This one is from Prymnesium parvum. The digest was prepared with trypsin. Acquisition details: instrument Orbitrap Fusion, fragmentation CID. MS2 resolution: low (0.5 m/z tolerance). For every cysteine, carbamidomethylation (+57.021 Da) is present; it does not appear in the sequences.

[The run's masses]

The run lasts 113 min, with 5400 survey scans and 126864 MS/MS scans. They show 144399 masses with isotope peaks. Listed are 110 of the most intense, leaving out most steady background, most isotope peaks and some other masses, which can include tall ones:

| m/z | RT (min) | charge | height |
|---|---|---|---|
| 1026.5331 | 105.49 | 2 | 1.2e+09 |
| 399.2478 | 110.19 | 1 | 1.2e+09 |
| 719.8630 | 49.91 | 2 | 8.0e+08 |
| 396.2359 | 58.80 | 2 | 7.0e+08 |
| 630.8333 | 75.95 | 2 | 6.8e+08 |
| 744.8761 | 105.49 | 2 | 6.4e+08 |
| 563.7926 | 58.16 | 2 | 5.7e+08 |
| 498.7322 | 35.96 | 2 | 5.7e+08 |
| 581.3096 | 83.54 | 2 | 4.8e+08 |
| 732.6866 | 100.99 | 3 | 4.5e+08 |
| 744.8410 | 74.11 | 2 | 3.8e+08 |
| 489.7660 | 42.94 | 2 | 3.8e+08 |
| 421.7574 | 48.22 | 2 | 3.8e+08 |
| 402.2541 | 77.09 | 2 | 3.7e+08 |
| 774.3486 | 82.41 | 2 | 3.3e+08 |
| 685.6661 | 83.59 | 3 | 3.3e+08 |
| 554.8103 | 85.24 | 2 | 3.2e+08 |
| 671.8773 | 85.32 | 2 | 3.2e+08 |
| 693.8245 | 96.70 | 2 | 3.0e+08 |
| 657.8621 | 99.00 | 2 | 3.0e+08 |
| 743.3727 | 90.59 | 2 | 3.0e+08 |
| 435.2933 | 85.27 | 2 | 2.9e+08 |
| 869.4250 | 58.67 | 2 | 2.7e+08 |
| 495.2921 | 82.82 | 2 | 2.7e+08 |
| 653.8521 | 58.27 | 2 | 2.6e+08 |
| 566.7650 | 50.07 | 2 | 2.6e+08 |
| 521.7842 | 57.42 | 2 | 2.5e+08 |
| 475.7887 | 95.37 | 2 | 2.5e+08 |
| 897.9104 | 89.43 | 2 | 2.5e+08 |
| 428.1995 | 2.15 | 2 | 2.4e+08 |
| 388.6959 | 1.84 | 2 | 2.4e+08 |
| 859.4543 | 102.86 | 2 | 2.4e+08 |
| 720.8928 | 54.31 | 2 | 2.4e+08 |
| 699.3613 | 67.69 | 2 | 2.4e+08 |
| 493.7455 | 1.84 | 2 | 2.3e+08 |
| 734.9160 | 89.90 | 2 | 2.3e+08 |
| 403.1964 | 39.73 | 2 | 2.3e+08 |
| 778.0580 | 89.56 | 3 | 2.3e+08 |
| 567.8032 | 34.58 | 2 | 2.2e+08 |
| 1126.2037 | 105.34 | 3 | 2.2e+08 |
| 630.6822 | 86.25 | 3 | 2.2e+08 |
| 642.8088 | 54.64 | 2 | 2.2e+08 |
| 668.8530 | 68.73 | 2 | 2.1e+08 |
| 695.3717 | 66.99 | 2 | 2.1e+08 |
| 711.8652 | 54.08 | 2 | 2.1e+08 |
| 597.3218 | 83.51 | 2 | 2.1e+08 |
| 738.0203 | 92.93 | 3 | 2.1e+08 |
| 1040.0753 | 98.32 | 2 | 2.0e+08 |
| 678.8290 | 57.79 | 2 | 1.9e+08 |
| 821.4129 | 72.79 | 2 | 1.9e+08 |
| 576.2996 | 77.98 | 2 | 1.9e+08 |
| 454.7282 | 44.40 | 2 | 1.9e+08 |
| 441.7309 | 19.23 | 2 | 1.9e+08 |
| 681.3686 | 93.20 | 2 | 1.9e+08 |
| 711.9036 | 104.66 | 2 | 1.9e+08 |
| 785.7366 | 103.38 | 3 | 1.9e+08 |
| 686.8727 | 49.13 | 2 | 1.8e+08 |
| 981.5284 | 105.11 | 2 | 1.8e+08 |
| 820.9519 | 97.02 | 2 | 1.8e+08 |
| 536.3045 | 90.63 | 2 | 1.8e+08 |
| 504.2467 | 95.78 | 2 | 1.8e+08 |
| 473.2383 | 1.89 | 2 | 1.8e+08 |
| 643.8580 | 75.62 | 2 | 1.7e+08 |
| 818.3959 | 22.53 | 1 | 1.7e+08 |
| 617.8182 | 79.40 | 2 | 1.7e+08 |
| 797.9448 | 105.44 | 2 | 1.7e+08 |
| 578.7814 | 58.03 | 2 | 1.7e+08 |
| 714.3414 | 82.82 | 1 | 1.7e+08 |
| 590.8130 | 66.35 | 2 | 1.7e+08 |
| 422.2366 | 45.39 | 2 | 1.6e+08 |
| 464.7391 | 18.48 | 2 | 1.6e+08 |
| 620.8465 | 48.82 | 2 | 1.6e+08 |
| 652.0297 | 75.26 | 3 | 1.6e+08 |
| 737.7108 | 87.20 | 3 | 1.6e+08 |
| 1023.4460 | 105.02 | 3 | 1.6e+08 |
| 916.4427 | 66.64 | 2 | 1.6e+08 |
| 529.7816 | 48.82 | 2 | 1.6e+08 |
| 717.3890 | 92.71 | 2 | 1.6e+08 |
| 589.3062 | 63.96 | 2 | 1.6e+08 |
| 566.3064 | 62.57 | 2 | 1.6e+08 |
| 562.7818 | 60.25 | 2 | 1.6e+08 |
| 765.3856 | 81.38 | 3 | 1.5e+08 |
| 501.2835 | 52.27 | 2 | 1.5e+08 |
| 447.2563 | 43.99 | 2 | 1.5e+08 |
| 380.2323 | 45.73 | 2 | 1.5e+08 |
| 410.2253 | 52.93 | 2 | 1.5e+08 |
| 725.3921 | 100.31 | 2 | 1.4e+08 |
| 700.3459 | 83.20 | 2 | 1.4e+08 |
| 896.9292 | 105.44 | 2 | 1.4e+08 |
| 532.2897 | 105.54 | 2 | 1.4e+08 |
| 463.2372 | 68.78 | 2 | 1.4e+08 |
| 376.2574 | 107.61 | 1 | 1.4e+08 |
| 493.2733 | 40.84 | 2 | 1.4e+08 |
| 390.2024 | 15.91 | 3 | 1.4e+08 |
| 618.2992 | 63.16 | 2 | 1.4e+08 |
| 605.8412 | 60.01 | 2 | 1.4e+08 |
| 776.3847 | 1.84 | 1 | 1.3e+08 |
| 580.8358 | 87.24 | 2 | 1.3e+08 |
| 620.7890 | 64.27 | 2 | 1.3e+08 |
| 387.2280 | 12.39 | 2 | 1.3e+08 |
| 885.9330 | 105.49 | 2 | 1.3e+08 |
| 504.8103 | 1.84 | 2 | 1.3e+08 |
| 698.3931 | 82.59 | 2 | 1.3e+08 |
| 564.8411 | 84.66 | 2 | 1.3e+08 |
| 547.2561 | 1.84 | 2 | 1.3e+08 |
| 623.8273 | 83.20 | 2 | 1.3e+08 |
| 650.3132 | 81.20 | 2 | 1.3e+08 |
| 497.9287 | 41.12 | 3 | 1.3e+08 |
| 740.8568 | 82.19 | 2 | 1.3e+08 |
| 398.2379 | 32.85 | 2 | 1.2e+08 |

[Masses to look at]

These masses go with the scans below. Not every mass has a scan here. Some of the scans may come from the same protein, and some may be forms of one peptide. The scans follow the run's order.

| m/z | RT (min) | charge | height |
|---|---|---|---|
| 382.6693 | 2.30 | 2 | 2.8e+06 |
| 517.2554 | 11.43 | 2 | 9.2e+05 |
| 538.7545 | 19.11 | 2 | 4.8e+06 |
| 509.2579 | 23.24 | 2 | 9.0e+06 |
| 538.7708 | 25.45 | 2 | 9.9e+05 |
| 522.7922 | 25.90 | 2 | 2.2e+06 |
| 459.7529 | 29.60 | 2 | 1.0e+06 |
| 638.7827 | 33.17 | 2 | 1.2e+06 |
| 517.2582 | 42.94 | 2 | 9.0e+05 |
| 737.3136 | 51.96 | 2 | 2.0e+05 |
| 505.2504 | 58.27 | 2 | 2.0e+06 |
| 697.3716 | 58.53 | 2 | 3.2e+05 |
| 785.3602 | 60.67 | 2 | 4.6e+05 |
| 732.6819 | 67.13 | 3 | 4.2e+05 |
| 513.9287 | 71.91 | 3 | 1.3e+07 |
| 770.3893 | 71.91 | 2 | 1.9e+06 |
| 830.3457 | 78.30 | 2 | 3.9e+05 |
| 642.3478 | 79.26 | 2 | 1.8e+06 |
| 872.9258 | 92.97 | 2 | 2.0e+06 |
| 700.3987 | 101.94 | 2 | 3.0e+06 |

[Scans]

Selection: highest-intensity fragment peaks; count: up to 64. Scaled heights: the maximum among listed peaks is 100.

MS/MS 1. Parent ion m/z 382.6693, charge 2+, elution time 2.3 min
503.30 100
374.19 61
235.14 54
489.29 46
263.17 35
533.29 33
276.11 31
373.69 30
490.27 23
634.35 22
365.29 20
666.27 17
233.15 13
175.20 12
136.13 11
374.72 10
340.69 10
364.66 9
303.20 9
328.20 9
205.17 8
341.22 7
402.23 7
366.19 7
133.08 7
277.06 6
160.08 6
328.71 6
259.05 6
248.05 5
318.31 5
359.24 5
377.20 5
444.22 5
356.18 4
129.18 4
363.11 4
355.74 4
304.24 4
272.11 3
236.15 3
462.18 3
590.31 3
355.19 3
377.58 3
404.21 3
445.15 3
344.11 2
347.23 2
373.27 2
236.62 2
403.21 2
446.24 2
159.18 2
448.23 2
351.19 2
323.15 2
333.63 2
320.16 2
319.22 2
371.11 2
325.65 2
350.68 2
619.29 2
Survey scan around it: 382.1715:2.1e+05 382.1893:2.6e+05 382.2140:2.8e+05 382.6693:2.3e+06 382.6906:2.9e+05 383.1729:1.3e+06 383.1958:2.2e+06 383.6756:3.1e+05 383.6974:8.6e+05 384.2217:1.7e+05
Peptide candidates: no confident match

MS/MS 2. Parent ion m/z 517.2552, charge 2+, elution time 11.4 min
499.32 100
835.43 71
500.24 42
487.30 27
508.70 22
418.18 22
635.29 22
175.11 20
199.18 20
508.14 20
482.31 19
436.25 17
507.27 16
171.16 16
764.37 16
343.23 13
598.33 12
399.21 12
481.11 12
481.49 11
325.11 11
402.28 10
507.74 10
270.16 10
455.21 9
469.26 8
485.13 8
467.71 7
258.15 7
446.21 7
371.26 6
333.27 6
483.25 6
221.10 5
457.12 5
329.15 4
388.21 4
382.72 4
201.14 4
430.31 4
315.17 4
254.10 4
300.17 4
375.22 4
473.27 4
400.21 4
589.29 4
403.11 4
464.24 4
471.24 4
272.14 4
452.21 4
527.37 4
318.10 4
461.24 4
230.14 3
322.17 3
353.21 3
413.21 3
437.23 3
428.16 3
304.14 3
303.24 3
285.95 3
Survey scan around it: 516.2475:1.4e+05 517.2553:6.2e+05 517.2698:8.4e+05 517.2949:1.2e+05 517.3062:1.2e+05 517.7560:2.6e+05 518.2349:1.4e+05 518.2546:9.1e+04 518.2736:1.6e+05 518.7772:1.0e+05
Peptide candidates:
* VVAEQANM(ox)R (0.99)
Source protein: Large ribosomal subunit protein uL4c (AB1Y20_008001, A0AB34IV52)
Interpreted peaks: 171.16 a2, 175.11 y1, 199.18 b2, 254.10 y4^2, 270.16 b3, 304.14 y2-18, 322.17 y2, 371.26 a4, 382.72 y6^2, 399.21 b4, 400.21 b4 isotope, 418.18 y3-18 or y7^2, 436.25 y3, 437.23 y3 isotope, 467.71 y8^2, 499.32 a5, 507.27 y4, 508.14 p-18^2, 527.37 b5, 598.33 b6, 635.29 y5, 764.37 y6, 835.43 y7

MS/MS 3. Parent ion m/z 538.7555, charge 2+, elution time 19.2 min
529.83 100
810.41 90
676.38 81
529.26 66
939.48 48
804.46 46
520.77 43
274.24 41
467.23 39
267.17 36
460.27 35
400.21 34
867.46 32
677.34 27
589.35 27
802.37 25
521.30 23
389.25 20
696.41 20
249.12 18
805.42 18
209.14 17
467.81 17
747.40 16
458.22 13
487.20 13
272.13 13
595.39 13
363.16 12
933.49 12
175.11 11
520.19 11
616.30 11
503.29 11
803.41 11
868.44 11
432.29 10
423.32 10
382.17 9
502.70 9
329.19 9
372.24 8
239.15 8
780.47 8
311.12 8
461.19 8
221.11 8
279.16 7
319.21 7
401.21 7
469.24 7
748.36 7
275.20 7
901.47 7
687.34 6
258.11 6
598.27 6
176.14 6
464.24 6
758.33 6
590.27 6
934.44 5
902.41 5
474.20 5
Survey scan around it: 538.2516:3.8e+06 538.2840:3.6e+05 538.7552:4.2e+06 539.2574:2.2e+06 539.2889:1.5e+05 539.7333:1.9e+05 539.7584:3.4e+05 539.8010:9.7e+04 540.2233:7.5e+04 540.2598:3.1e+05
Peptide candidates:
* HENTYLSGR (0.99)
Source protein: Large ribosomal subunit protein uL4c (AB1Y20_008001, A0AB34IV52)
Interpreted peaks: 175.11 y1, 239.15 a2, 249.12 b2-18, 267.17 b2, 319.21 y3, 363.16 b3-18, 423.32 b7^2, 432.29 y4, 464.24 b4-18, 529.83 p-18^2, 595.39 y5, 696.41 y6, 758.33 b6, 810.41 y7, 939.48 y8

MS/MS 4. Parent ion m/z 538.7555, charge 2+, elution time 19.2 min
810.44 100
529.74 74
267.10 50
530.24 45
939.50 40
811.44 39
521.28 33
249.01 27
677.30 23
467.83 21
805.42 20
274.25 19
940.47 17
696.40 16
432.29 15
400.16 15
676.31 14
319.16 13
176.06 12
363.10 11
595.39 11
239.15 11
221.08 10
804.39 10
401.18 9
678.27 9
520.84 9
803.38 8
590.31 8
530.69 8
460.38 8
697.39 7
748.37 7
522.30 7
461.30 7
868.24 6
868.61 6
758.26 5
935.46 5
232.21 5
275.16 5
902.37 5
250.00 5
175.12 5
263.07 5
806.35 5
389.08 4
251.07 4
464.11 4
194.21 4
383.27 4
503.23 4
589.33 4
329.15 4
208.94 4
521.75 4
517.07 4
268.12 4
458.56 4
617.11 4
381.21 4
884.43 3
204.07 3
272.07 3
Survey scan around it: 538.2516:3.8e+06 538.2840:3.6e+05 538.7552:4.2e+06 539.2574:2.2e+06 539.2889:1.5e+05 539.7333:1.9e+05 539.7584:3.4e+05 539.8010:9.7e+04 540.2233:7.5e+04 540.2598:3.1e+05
The same precursor as scan 3 and at about the same time. Shared peaks include scan 3's b6, y1, y3, y4, y5, y6, y7 and y8.
Peptide candidates:
* HENTYLSGR (0.99)
Source protein: Large ribosomal subunit protein uL4c (AB1Y20_008001, A0AB34IV52)
Interpreted peaks: 175.12 y1, 232.21 y2, 239.15 a2, 249.01 b2-18, 267.10 b2, 319.16 y3, 363.10 b3-18, 381.21 b3, 432.29 y4, 529.74 p-18^2, 595.39 y5, 696.40 y6, 697.39 y6 isotope, 758.26 b6, 810.44 y7, 811.44 y7 isotope, 884.43 b8-18, 902.37 b8, 939.50 y8, 940.47 y8 isotope

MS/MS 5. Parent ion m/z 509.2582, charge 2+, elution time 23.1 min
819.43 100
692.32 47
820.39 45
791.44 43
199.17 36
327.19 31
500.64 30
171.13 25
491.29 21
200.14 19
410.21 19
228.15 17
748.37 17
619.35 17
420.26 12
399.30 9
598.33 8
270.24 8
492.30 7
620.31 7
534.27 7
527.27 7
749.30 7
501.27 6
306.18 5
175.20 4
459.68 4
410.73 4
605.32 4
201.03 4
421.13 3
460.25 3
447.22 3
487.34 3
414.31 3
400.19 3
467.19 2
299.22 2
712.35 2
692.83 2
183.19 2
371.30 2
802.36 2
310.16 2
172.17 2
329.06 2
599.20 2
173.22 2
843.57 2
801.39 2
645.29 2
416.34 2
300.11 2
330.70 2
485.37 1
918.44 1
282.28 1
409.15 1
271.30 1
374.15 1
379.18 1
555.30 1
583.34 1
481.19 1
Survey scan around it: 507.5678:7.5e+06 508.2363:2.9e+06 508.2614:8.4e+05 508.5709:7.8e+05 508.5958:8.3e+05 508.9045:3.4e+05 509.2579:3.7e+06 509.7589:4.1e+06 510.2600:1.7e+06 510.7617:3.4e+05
Compared with scan 2, the neutral mass is about 15.99 Da lighter. Recurring here: that scan's b2, b3, b4, b5, b6 and y1. Moved by the same mass: scan 2's y2 to 306.18, y3 to 420.26, y4 to 491.29, y5 to 619.35, y6 to 748.37.
Peptide candidates:
* VVAEQANMR (0.99)
Source protein: Large ribosomal subunit protein uL4c (AB1Y20_008001, A0AB34IV52)
Interpreted peaks: 171.13 a2, 175.20 y1, 199.17 b2, 270.24 b3, 306.18 y2, 371.30 a4, 399.30 b4, 400.19 b4 isotope, 410.21 y7^2, 420.26 y3, 421.13 y3 isotope, 459.68 y8^2, 491.29 y4, 492.30 y4 isotope, 500.64 p-18^2, 527.27 b5, 598.33 b6, 599.20 b6 isotope, 619.35 y5, 620.31 y5 isotope, 712.35 b7, 748.37 y6, 749.30 y6 isotope, 819.43 y7, 820.39 y7 isotope

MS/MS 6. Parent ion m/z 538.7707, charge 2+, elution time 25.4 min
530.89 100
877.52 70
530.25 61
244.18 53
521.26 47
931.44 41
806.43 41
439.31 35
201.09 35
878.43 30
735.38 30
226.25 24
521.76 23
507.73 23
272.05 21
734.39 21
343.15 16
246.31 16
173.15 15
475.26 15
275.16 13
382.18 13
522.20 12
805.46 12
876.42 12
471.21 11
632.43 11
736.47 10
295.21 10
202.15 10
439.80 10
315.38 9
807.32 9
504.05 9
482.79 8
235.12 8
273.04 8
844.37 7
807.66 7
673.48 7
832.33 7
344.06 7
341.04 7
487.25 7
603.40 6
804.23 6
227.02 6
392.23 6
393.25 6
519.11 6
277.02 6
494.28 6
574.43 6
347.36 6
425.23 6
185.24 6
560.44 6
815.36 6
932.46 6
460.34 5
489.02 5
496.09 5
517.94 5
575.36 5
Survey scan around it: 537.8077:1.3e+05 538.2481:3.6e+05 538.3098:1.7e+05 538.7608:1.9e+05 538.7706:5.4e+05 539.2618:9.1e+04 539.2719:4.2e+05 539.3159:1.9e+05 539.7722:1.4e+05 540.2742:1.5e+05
Peptide candidates:
* AEAACNTIVK (0.99)
Source protein: Dehydrogenase/reductase SDR family member 12 (AB1Y20_012871, A0AB34ILS1)
Interpreted peaks: 173.15 a2, 201.09 b2, 244.18 a3, 246.31 y2, 272.05 b3, 343.15 b4, 460.34 y4, 530.25 p-18^2, 574.43 y5, 734.39 y6, 805.46 y7, 876.42 y8

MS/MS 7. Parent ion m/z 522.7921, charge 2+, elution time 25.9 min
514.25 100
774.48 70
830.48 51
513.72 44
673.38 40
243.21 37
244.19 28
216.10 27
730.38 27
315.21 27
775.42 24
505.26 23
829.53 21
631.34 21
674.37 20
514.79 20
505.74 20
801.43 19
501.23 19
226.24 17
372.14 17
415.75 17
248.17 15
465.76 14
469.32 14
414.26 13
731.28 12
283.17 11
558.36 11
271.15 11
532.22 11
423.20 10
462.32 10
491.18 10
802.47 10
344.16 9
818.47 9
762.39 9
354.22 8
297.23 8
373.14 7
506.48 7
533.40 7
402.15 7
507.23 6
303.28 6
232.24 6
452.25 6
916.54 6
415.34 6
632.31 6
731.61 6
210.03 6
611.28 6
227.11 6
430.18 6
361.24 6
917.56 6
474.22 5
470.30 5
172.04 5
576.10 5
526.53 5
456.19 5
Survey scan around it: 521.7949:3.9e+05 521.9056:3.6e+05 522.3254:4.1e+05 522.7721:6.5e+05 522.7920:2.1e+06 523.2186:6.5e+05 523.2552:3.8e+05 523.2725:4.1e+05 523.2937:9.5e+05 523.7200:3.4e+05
Peptide candidates:
* GGGVTFGPKPK (0.99)
Source protein: Large ribosomal subunit protein uL4c (AB1Y20_008001, A0AB34IV52)
Interpreted peaks: 172.04 b3, 243.21 a4, 244.19 y2, 271.15 b4, 344.16 a5, 354.22 b5-18 or y3-18, 372.14 b5, 452.25 y4-17, 465.76 y9^2, 469.32 y4, 470.30 y4 isotope, 501.23 b6-18, 514.25 p-18^2, 558.36 b7-18, 673.38 y6, 674.37 y6 isotope, 774.48 y7, 775.42 y7 isotope, 801.43 b9, 802.47 b9 isotope

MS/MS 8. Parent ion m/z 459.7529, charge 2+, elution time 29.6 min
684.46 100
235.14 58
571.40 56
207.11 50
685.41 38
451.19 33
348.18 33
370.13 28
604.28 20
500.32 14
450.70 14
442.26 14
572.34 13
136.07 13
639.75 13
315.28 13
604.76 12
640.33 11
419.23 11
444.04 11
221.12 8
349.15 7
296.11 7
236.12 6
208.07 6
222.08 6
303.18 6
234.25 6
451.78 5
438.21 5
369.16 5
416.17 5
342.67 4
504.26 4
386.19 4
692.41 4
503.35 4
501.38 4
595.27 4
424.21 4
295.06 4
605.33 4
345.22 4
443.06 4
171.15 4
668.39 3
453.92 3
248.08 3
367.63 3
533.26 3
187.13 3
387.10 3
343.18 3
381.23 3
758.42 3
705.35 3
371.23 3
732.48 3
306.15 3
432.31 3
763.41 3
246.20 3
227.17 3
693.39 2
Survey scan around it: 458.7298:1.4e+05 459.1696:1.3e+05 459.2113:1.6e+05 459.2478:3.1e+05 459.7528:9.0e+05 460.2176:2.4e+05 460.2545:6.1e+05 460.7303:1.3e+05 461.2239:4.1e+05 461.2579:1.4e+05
Peptide candidates:
* AYLANAPAK (0.99)
Source protein: EF-hand domain-containing protein (AB1Y20_000058, A0AB34K3J8)
Interpreted peaks: 136.07 imm. Y, 207.11 a2, 235.14 b2, 315.28 y3, 348.18 b3, 386.19 y4, 419.23 b4, 451.19 p-18^2, 500.32 y5, 501.38 y5 isotope, 533.26 b5, 571.40 y6, 572.34 y6 isotope, 604.28 b6, 684.46 y7, 685.41 y7 isotope

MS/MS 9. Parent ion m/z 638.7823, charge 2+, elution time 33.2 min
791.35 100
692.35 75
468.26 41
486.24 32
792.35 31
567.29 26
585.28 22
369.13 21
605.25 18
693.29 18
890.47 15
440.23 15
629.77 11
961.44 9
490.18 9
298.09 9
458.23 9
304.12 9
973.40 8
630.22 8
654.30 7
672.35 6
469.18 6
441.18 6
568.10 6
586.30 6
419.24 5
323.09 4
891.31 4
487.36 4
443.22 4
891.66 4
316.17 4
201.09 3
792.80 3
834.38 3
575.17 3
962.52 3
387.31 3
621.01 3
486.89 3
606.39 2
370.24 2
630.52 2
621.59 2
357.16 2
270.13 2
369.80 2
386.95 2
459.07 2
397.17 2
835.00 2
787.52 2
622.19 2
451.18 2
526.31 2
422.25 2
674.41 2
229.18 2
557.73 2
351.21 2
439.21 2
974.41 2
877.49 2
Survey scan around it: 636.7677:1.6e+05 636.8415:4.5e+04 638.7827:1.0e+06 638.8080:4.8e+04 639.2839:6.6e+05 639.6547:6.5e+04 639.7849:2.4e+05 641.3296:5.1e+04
Peptide candidates:
* EGEAVVSDADER (0.99)
Source protein: (S)-ureidoglycine aminohydrolase cupin domain-containing protein (AB1Y20_018949, A0AB34JTL8)
Interpreted peaks: 298.09 b3-18, 304.12 y2, 316.17 b3, 369.13 b4-18, 419.24 y3, 458.23 a5, 468.26 b5-18, 486.24 b5, 490.18 y4, 567.29 b6-18, 568.10 b6-18 isotope, 585.28 b6, 586.30 b6 isotope, 605.25 y5, 606.39 y5 isotope, 629.77 p-18^2, 654.30 b7-18, 672.35 b7, 692.35 y6, 693.29 y6 isotope, 791.35 y7, 792.35 y7 isotope, 890.47 y8, 891.31 y8 isotope, 961.44 y9, 962.52 y9 isotope, 973.40 b10, 974.41 b10 isotope

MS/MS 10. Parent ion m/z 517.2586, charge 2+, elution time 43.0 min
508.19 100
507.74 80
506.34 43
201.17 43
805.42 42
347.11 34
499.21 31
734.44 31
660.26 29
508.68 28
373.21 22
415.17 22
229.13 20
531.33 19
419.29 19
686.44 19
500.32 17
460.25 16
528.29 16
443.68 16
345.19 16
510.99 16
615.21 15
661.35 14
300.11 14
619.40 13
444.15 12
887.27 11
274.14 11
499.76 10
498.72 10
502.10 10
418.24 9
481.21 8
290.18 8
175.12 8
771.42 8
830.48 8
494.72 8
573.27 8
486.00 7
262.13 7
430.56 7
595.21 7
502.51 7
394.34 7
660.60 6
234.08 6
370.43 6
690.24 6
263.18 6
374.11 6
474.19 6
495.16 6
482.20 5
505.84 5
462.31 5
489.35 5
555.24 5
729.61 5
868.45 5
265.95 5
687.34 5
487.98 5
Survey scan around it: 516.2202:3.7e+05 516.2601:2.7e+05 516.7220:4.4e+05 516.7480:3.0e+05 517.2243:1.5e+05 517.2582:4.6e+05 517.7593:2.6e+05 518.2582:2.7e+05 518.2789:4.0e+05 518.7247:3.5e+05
Peptide candidates:
* DLADISGQSK (0.99)
Source protein: EF-hand domain-containing protein (AB1Y20_000058, A0AB34K3J8)
Interpreted peaks: 201.17 a2, 229.13 b2, 234.08 y2, 300.11 b3, 345.19 y3-17, 415.17 b4, 419.29 y4, 489.35 y5-17, 506.34 y5, 508.19 p-18^2, 528.29 b5, 615.21 b6, 619.40 y6, 734.44 y7, 805.42 y8, 887.27 b9

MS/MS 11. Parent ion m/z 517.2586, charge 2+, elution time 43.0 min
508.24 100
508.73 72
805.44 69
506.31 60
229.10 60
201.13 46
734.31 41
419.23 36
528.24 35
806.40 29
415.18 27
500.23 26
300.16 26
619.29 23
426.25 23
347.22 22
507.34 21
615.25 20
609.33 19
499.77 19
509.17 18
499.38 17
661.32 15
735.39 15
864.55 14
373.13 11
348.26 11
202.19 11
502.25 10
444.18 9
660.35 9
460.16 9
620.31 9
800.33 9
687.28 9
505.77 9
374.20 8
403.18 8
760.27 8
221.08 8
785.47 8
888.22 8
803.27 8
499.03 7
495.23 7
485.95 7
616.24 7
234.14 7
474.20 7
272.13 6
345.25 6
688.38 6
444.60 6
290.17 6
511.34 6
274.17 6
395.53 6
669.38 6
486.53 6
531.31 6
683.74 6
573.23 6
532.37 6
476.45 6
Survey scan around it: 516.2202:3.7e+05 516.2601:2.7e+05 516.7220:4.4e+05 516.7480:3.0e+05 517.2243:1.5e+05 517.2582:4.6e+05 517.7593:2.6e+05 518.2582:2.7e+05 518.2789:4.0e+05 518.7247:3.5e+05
The same precursor as scan 10 and at about the same time. Recurring here: scan 10's b5, b6, y2, y4, y5, y6, y7 and y8.
Peptide candidates:
* DLADISGQSK (0.99)
Source protein: EF-hand domain-containing protein (AB1Y20_000058, A0AB34K3J8)
Interpreted peaks: 201.13 a2, 229.10 b2, 234.14 y2, 272.13 a3, 300.16 b3, 345.25 y3-17, 403.18 y8^2, 415.18 b4, 419.23 y4, 500.23 a5, 506.31 y5, 507.34 y5 isotope, 508.24 p-18^2, 528.24 b5, 615.25 b6, 616.24 b6 isotope, 619.29 y6, 620.31 y6 isotope, 734.31 y7, 735.39 y7 isotope, 800.33 b8, 805.44 y8, 806.40 y8 isotope

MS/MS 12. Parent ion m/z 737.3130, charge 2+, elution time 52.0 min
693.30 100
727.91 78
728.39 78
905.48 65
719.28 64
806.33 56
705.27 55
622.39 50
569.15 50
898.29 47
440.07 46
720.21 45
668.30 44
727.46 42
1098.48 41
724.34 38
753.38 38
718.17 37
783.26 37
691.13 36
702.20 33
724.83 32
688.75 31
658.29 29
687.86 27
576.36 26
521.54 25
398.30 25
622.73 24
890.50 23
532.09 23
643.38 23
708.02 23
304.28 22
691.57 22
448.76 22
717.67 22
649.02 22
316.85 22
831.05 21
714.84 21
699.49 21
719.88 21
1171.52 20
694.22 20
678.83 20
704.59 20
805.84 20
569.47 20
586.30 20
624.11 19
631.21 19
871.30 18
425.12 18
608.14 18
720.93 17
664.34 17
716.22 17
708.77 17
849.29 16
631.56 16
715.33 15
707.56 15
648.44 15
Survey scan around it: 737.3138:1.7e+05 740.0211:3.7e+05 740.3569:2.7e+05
Peptide candidates:
* (ac)-MEHEVDDGTGSVR (0.99)
Source protein: peptidylprolyl isomerase (AB1Y20_001176, A0AB34KAB3)
Interpreted peaks: 440.07 b3, 569.15 b4, 576.36 y6, 586.30 y11^2, 668.30 b5, 691.13 y7, 728.39 p-18^2, 783.26 b6, 806.33 y8, 898.29 b7, 905.48 y9, 1171.52 y11

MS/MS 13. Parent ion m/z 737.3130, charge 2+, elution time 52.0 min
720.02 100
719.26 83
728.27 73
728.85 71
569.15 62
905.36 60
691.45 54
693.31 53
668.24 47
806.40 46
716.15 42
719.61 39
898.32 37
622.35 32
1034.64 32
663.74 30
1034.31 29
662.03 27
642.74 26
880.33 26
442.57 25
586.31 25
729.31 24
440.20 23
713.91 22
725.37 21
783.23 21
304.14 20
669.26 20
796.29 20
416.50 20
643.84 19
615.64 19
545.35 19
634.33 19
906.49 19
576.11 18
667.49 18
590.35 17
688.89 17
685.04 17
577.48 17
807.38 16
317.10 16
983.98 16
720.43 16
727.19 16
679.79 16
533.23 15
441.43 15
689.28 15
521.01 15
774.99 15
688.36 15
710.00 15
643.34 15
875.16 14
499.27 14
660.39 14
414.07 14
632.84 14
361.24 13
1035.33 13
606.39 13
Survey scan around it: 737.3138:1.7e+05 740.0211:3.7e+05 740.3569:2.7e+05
Same precursor as scan 12 and at about the same time. The peaks in common include scan 12's b5, b6, b7, y6, y7, y8, y9 and y11^2.
Peptide candidates:
* (ac)-MEHEVDDGTGSVR (0.99)
Source protein: peptidylprolyl isomerase (AB1Y20_001176, A0AB34KAB3)
Interpreted peaks: 361.24 y3, 440.20 b3, 569.15 b4, 576.11 y6, 586.31 y11^2, 668.24 b5, 669.26 b5 isotope, 691.45 y7, 728.27 p-18^2, 783.23 b6, 806.40 y8, 807.38 y8 isotope, 880.33 b7-18, 898.32 b7, 905.36 y9, 906.49 y9 isotope, 1034.64 y10

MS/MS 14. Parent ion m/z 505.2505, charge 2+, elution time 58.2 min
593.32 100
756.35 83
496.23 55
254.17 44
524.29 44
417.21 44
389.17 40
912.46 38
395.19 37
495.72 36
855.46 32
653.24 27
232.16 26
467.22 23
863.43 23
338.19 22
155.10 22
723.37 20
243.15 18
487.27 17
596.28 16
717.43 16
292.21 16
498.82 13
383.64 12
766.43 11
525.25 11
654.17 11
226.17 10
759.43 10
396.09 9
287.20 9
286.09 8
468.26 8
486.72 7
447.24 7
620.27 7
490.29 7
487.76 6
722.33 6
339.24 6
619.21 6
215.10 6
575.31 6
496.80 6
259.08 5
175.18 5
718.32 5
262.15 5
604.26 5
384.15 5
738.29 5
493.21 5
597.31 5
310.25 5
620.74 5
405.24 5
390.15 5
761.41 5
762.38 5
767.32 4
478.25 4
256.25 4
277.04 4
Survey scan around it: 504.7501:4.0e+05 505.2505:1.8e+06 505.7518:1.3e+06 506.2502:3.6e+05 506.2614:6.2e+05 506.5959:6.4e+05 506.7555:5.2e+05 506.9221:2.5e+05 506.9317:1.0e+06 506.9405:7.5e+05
Peptide candidates: no confident match

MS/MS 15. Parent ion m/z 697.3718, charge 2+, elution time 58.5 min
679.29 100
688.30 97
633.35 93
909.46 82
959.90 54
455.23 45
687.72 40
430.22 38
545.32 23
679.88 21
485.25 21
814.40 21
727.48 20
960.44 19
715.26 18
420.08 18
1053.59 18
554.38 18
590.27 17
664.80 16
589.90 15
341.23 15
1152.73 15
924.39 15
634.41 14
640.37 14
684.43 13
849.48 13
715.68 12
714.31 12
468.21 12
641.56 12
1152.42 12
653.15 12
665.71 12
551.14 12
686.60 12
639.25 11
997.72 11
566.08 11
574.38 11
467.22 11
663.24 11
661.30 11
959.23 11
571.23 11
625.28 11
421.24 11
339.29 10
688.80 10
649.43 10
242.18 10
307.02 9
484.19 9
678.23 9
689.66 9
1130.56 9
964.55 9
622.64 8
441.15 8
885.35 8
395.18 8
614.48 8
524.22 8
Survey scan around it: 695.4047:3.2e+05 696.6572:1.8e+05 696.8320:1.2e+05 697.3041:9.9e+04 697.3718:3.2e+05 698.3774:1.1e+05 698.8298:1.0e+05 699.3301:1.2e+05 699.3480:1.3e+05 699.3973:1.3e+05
Peptide candidates:
* QLVGSPPAVDPASR (0.99)
Source protein: TIR domain-containing protein (AB1Y20_005755, A0AB34J0N1)
Interpreted peaks: 242.18 b2, 341.23 b3, 430.22 y4, 455.23 y9^2, 467.22 b5-18, 468.21 b5-17, 485.25 b5, 545.32 y5, 554.38 a6, 633.35 y13^2, 661.30 b7-18, 679.29 b7, 688.30 p-18^2, 715.26 y7, 849.48 b9, 909.46 y9, 964.55 b10, 1053.59 y11, 1152.73 y12

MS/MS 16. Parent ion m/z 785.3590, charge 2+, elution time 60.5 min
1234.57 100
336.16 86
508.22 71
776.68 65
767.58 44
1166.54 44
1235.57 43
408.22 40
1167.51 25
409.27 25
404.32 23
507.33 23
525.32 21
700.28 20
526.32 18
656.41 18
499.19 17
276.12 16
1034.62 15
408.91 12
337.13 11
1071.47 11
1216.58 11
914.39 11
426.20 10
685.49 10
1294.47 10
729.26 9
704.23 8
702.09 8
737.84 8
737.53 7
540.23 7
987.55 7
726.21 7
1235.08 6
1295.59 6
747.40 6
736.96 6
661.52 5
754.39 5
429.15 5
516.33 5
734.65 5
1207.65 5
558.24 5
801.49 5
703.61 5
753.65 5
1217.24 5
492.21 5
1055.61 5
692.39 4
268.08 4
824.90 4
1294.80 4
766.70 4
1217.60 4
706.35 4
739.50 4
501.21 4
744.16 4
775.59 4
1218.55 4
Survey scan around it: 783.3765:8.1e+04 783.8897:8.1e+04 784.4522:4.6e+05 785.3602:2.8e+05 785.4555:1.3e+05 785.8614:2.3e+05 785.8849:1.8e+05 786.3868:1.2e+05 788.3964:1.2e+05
Peptide candidates:
* FKQPPENETYPGY (0.98)
Source protein: UBC core domain-containing protein (AB1Y20_000591, A0AB34K5R4)
Interpreted peaks: 276.12 b2, 336.16 y3, 404.32 b3, 499.19 y4, 501.21 b4, 729.26 y6, 776.68 p-18^2, 1071.47 b9, 1166.54 y10, 1167.51 y10 isotope, 1216.58 b10-18, 1234.57 b10, 1294.47 y11

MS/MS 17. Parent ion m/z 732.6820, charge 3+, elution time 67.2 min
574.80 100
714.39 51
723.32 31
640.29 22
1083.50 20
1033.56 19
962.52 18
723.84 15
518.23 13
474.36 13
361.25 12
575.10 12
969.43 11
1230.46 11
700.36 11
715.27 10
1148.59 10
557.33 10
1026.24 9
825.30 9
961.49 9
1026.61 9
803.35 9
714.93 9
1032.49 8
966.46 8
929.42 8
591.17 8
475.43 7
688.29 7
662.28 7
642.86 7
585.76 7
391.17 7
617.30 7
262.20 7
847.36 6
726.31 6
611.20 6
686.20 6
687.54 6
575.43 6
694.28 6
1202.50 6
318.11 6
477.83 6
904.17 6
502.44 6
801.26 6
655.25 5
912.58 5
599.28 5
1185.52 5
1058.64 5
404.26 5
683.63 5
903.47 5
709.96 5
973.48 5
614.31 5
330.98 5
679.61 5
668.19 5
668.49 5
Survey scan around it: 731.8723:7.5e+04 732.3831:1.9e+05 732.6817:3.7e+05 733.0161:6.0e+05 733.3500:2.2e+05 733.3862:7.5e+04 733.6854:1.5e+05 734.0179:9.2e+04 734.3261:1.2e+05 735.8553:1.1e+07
Peptide candidates:
* GNRPSQVGGIFGGGSYAAESER (0.99)
Source protein: EF-hand domain-containing protein (AB1Y20_000058, A0AB34K3J8)
Interpreted peaks: 391.17 y3, 557.33 b11^2, 585.76 b12^2, 591.17 y5, 614.31 b13^2, 640.29 b6, 642.86 b14^2, 662.28 y6, 803.35 b17^2, 825.30 y7, 903.47 b19^2, 966.46 b10, 969.43 y9, 1026.61 y10, 1083.50 y11, 1230.46 y12

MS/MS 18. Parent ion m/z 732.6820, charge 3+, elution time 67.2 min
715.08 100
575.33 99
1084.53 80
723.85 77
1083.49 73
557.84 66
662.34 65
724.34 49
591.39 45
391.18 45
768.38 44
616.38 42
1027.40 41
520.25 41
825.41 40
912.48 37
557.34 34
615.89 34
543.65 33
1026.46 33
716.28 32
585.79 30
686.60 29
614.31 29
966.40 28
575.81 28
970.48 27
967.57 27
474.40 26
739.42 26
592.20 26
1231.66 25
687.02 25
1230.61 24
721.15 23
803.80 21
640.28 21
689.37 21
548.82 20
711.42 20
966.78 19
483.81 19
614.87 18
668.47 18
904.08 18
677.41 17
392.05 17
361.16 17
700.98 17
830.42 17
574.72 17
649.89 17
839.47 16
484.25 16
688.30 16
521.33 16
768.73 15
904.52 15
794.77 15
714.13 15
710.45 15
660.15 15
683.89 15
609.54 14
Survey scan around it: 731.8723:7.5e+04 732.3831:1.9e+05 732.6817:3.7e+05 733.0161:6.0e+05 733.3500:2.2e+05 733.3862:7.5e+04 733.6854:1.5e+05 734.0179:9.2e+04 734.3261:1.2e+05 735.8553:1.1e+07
Same precursor as scan 17 and at about the same time. Shared peaks include scan 17's b13^2, y3, y5, y6, y7, y10, y11 and y12.
Peptide candidates:
* GNRPSQVGGIFGGGSYAAESER (0.99)
Source protein: EF-hand domain-containing protein (AB1Y20_000058, A0AB34K3J8)
Interpreted peaks: 391.18 y3, 483.81 b10^2, 520.25 y4, 521.33 y4 isotope, 557.34 b11^2, 585.79 b12^2, 591.39 y5, 614.31 b13^2, 615.89 y12^2, 640.28 b6, 662.34 y6, 677.41 b15-18^2, 686.60 b15^2, 700.98 y14^2, 711.42 a7, 739.42 b7, 825.41 y7, 912.48 y8, 966.40 b10, 1026.46 y10, 1083.49 y11, 1230.61 y12

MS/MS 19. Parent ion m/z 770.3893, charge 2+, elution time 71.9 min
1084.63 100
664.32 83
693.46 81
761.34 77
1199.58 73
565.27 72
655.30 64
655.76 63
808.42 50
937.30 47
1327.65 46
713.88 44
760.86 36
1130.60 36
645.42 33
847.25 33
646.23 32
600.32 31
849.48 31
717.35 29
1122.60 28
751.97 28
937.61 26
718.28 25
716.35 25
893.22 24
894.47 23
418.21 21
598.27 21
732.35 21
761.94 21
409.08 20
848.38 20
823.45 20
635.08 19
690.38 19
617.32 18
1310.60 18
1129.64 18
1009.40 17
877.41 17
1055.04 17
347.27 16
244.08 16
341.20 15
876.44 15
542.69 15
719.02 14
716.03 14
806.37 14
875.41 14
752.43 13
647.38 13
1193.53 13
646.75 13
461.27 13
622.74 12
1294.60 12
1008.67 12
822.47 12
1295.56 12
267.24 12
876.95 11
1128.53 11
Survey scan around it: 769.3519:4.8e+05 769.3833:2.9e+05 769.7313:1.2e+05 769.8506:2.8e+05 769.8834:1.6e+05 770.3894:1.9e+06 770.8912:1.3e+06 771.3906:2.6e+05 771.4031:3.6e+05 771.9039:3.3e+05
Peptide candidates:
* LVQDFEDKFATAR (0.99)
Source protein: Large ribosomal subunit protein uL4c (AB1Y20_008001, A0AB34IV52)
Interpreted peaks: 341.20 b3, 347.27 y3, 418.21 y4, 542.69 y9^2, 565.27 y5, 600.32 y10^2, 664.32 y11^2, 693.46 y6, 713.88 y12^2, 732.35 b6, 761.34 p-18^2, 808.42 y7, 937.30 y8, 1084.63 y9, 1122.60 b9, 1193.53 b10, 1199.58 y10, 1294.60 b11, 1295.56 b11 isotope, 1310.60 y11-17, 1327.65 y11

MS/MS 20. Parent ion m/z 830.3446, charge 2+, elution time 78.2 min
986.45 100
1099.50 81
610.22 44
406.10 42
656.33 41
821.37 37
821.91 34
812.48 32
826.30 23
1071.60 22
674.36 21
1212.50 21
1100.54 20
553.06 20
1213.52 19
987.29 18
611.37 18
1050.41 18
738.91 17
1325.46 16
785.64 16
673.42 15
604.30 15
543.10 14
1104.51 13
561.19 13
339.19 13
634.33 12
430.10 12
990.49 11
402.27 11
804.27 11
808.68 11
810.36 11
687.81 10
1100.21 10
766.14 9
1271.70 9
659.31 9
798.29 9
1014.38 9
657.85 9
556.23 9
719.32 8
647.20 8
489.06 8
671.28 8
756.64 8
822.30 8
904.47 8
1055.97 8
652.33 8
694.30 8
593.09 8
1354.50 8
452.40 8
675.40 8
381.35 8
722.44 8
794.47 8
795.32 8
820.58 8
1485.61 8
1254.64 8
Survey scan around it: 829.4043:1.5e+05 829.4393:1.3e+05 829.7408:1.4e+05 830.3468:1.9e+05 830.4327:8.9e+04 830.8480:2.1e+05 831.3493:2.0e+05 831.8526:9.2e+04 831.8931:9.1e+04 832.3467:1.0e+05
Peptide candidates:
* ESACILCSEGFACR (0.99)
Source protein: TIR domain-containing protein (AB1Y20_005755, A0AB34J0N1)
Interpreted peaks: 406.10 y3, 430.10 b4-18, 543.10 b5-18, 553.06 y4, 561.19 b5, 610.22 y5, 611.37 y5 isotope, 656.33 b6-18, 674.36 b6, 675.40 b6 isotope, 722.44 y12^2, 821.37 p-18^2, 826.30 y7, 986.45 y8, 987.29 y8 isotope, 1050.41 b9, 1099.50 y9, 1212.50 y10, 1213.52 y10 isotope, 1254.64 b11, 1325.46 b12, 1354.50 y11-18, 1485.61 b13

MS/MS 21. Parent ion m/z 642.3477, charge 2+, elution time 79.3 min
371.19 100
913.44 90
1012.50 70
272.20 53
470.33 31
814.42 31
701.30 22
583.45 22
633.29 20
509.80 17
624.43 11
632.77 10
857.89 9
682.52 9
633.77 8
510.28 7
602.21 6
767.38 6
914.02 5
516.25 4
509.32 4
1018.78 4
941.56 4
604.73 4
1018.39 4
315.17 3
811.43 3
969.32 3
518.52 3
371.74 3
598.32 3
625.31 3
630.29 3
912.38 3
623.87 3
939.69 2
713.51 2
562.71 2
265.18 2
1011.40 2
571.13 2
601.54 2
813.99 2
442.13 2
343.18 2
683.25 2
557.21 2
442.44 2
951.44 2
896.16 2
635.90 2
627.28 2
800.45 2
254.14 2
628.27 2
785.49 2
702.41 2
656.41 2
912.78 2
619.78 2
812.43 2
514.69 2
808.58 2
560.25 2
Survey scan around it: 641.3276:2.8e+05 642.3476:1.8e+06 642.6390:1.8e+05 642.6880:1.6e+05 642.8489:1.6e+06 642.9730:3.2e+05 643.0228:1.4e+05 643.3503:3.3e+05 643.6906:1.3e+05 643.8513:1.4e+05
Peptide candidates:
* (ac)-AGSSQEVIVVPR (0.99)
Source protein: UBC core domain-containing protein (AB1Y20_000591, A0AB34K5R4)
Interpreted peaks: 272.20 y2, 371.19 y3, 470.33 y4, 583.45 y5, 602.21 b6, 633.29 p-18^2, 682.52 y6, 683.25 b7-18, 701.30 b7, 702.41 b7 isotope, 811.43 y7, 812.43 y7 isotope, 814.42 b8, 913.44 b9, 939.69 y8, 1012.50 b10

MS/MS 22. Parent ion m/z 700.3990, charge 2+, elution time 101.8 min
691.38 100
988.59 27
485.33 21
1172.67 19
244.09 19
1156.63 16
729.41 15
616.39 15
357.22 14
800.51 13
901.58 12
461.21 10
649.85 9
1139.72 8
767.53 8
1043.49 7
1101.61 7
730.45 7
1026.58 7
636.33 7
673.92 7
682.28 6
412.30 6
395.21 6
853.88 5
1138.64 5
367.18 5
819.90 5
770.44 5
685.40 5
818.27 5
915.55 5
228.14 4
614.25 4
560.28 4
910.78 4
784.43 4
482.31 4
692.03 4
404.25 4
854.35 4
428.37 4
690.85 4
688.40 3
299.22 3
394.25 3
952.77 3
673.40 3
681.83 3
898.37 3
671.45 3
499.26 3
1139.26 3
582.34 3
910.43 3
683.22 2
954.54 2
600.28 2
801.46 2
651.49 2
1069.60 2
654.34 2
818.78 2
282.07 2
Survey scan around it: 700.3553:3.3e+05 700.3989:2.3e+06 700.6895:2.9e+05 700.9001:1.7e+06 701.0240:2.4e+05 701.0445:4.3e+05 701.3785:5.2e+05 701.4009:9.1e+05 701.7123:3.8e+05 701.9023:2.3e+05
Peptide candidates:
* QVALSTALMGALPK (0.99)
Source protein: Large ribosomal subunit protein uL4c (AB1Y20_008001, A0AB34IV52)
Interpreted peaks: 228.14 b2, 244.09 y2, 282.07 b3-17, 299.22 b3, 357.22 y3, 394.25 b4-18, 395.21 b4-17, 412.30 b4, 428.37 y4, 482.31 b5-17, 485.33 y5, 499.26 b5, 582.34 b6-18, 600.28 b6, 616.39 y6, 636.33 y13^2, 654.34 b7-17, 671.45 b7, 691.38 p-18^2, 729.41 y7, 730.45 y7 isotope, 784.43 b8, 800.51 y8, 801.46 y8 isotope, 898.37 b9-17, 901.58 y9, 915.55 b9, 954.54 b10-18, 988.59 y10, 1026.58 b11-17, 1043.49 b11, 1101.61 y11, 1138.64 b12-18, 1156.63 b12, 1172.67 y12

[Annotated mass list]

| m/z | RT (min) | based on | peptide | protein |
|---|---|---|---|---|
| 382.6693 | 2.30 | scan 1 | unassigned | - |
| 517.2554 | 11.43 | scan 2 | VVAEQANM(ox)R | Large ribosomal subunit protein uL4c (A0AB34IV52) |
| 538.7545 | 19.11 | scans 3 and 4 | HENTYLSGR | Large ribosomal subunit protein uL4c (A0AB34IV52) |
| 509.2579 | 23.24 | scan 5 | VVAEQANMR | Large ribosomal subunit protein uL4c (A0AB34IV52) |
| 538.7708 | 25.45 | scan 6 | AEAACNTIVK | Dehydrogenase/reductase SDR family member 12 (A0AB34ILS1) |
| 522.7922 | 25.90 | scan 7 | GGGVTFGPKPK | Large ribosomal subunit protein uL4c (A0AB34IV52) |
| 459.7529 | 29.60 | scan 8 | AYLANAPAK | EF-hand domain-containing protein (A0AB34K3J8) |
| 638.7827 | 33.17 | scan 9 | EGEAVVSDADER | (S)-ureidoglycine aminohydrolase cupin domain-containing protein (A0AB34JTL8) |
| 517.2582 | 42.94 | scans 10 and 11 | DLADISGQSK | EF-hand domain-containing protein (A0AB34K3J8) |
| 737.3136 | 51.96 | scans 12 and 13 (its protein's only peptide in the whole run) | (ac)-MEHEVDDGTGSVR | peptidylprolyl isomerase (A0AB34KAB3) (rests on one peptide) |
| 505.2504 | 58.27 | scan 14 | unassigned | - |
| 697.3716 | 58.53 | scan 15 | QLVGSPPAVDPASR | TIR domain-containing protein (A0AB34J0N1) |
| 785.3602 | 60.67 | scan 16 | FKQPPENETYPGY | UBC core domain-containing protein (A0AB34K5R4) |
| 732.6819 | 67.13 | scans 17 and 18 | GNRPSQVGGIFGGGSYAAESER | EF-hand domain-containing protein (A0AB34K3J8) |
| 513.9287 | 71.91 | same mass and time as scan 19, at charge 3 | LVQDFEDKFATAR | Large ribosomal subunit protein uL4c (A0AB34IV52) |
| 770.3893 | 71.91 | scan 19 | LVQDFEDKFATAR | Large ribosomal subunit protein uL4c (A0AB34IV52) |
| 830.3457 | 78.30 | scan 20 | ESACILCSEGFACR | TIR domain-containing protein (A0AB34J0N1) |
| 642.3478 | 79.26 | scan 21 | (ac)-AGSSQEVIVVPR | UBC core domain-containing protein (A0AB34K5R4) |
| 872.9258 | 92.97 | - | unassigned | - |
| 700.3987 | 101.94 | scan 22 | QVALSTALMGALPK | Large ribosomal subunit protein uL4c (A0AB34IV52) |

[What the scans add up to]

- Scans 2, 3, 4, 5, 7, 19 and 22: 5 peptides of Large ribosomal subunit protein uL4c (AB1Y20_008001, A0AB34IV52). These scans cover residues 70-78, 118-128, 140-153, 156-168 and 197-205 of its 245 residues.
- Scans 8, 10, 11, 17 and 18: 3 peptides of EF-hand domain-containing protein (AB1Y20_000058, A0AB34K3J8). These scans cover residues 107-138 and 147-155 of its 233 residues.
- Scans 15 and 20: 2 peptides of TIR domain-containing protein (AB1Y20_005755, A0AB34J0N1). These scans cover residues 276-289 and 1434-1447 of its 1665 residues.
- Scans 16 and 21: 2 peptides of UBC core domain-containing protein (AB1Y20_000591, A0AB34K5R4). These scans cover residues 2-13 and 131-143 of its 143 residues.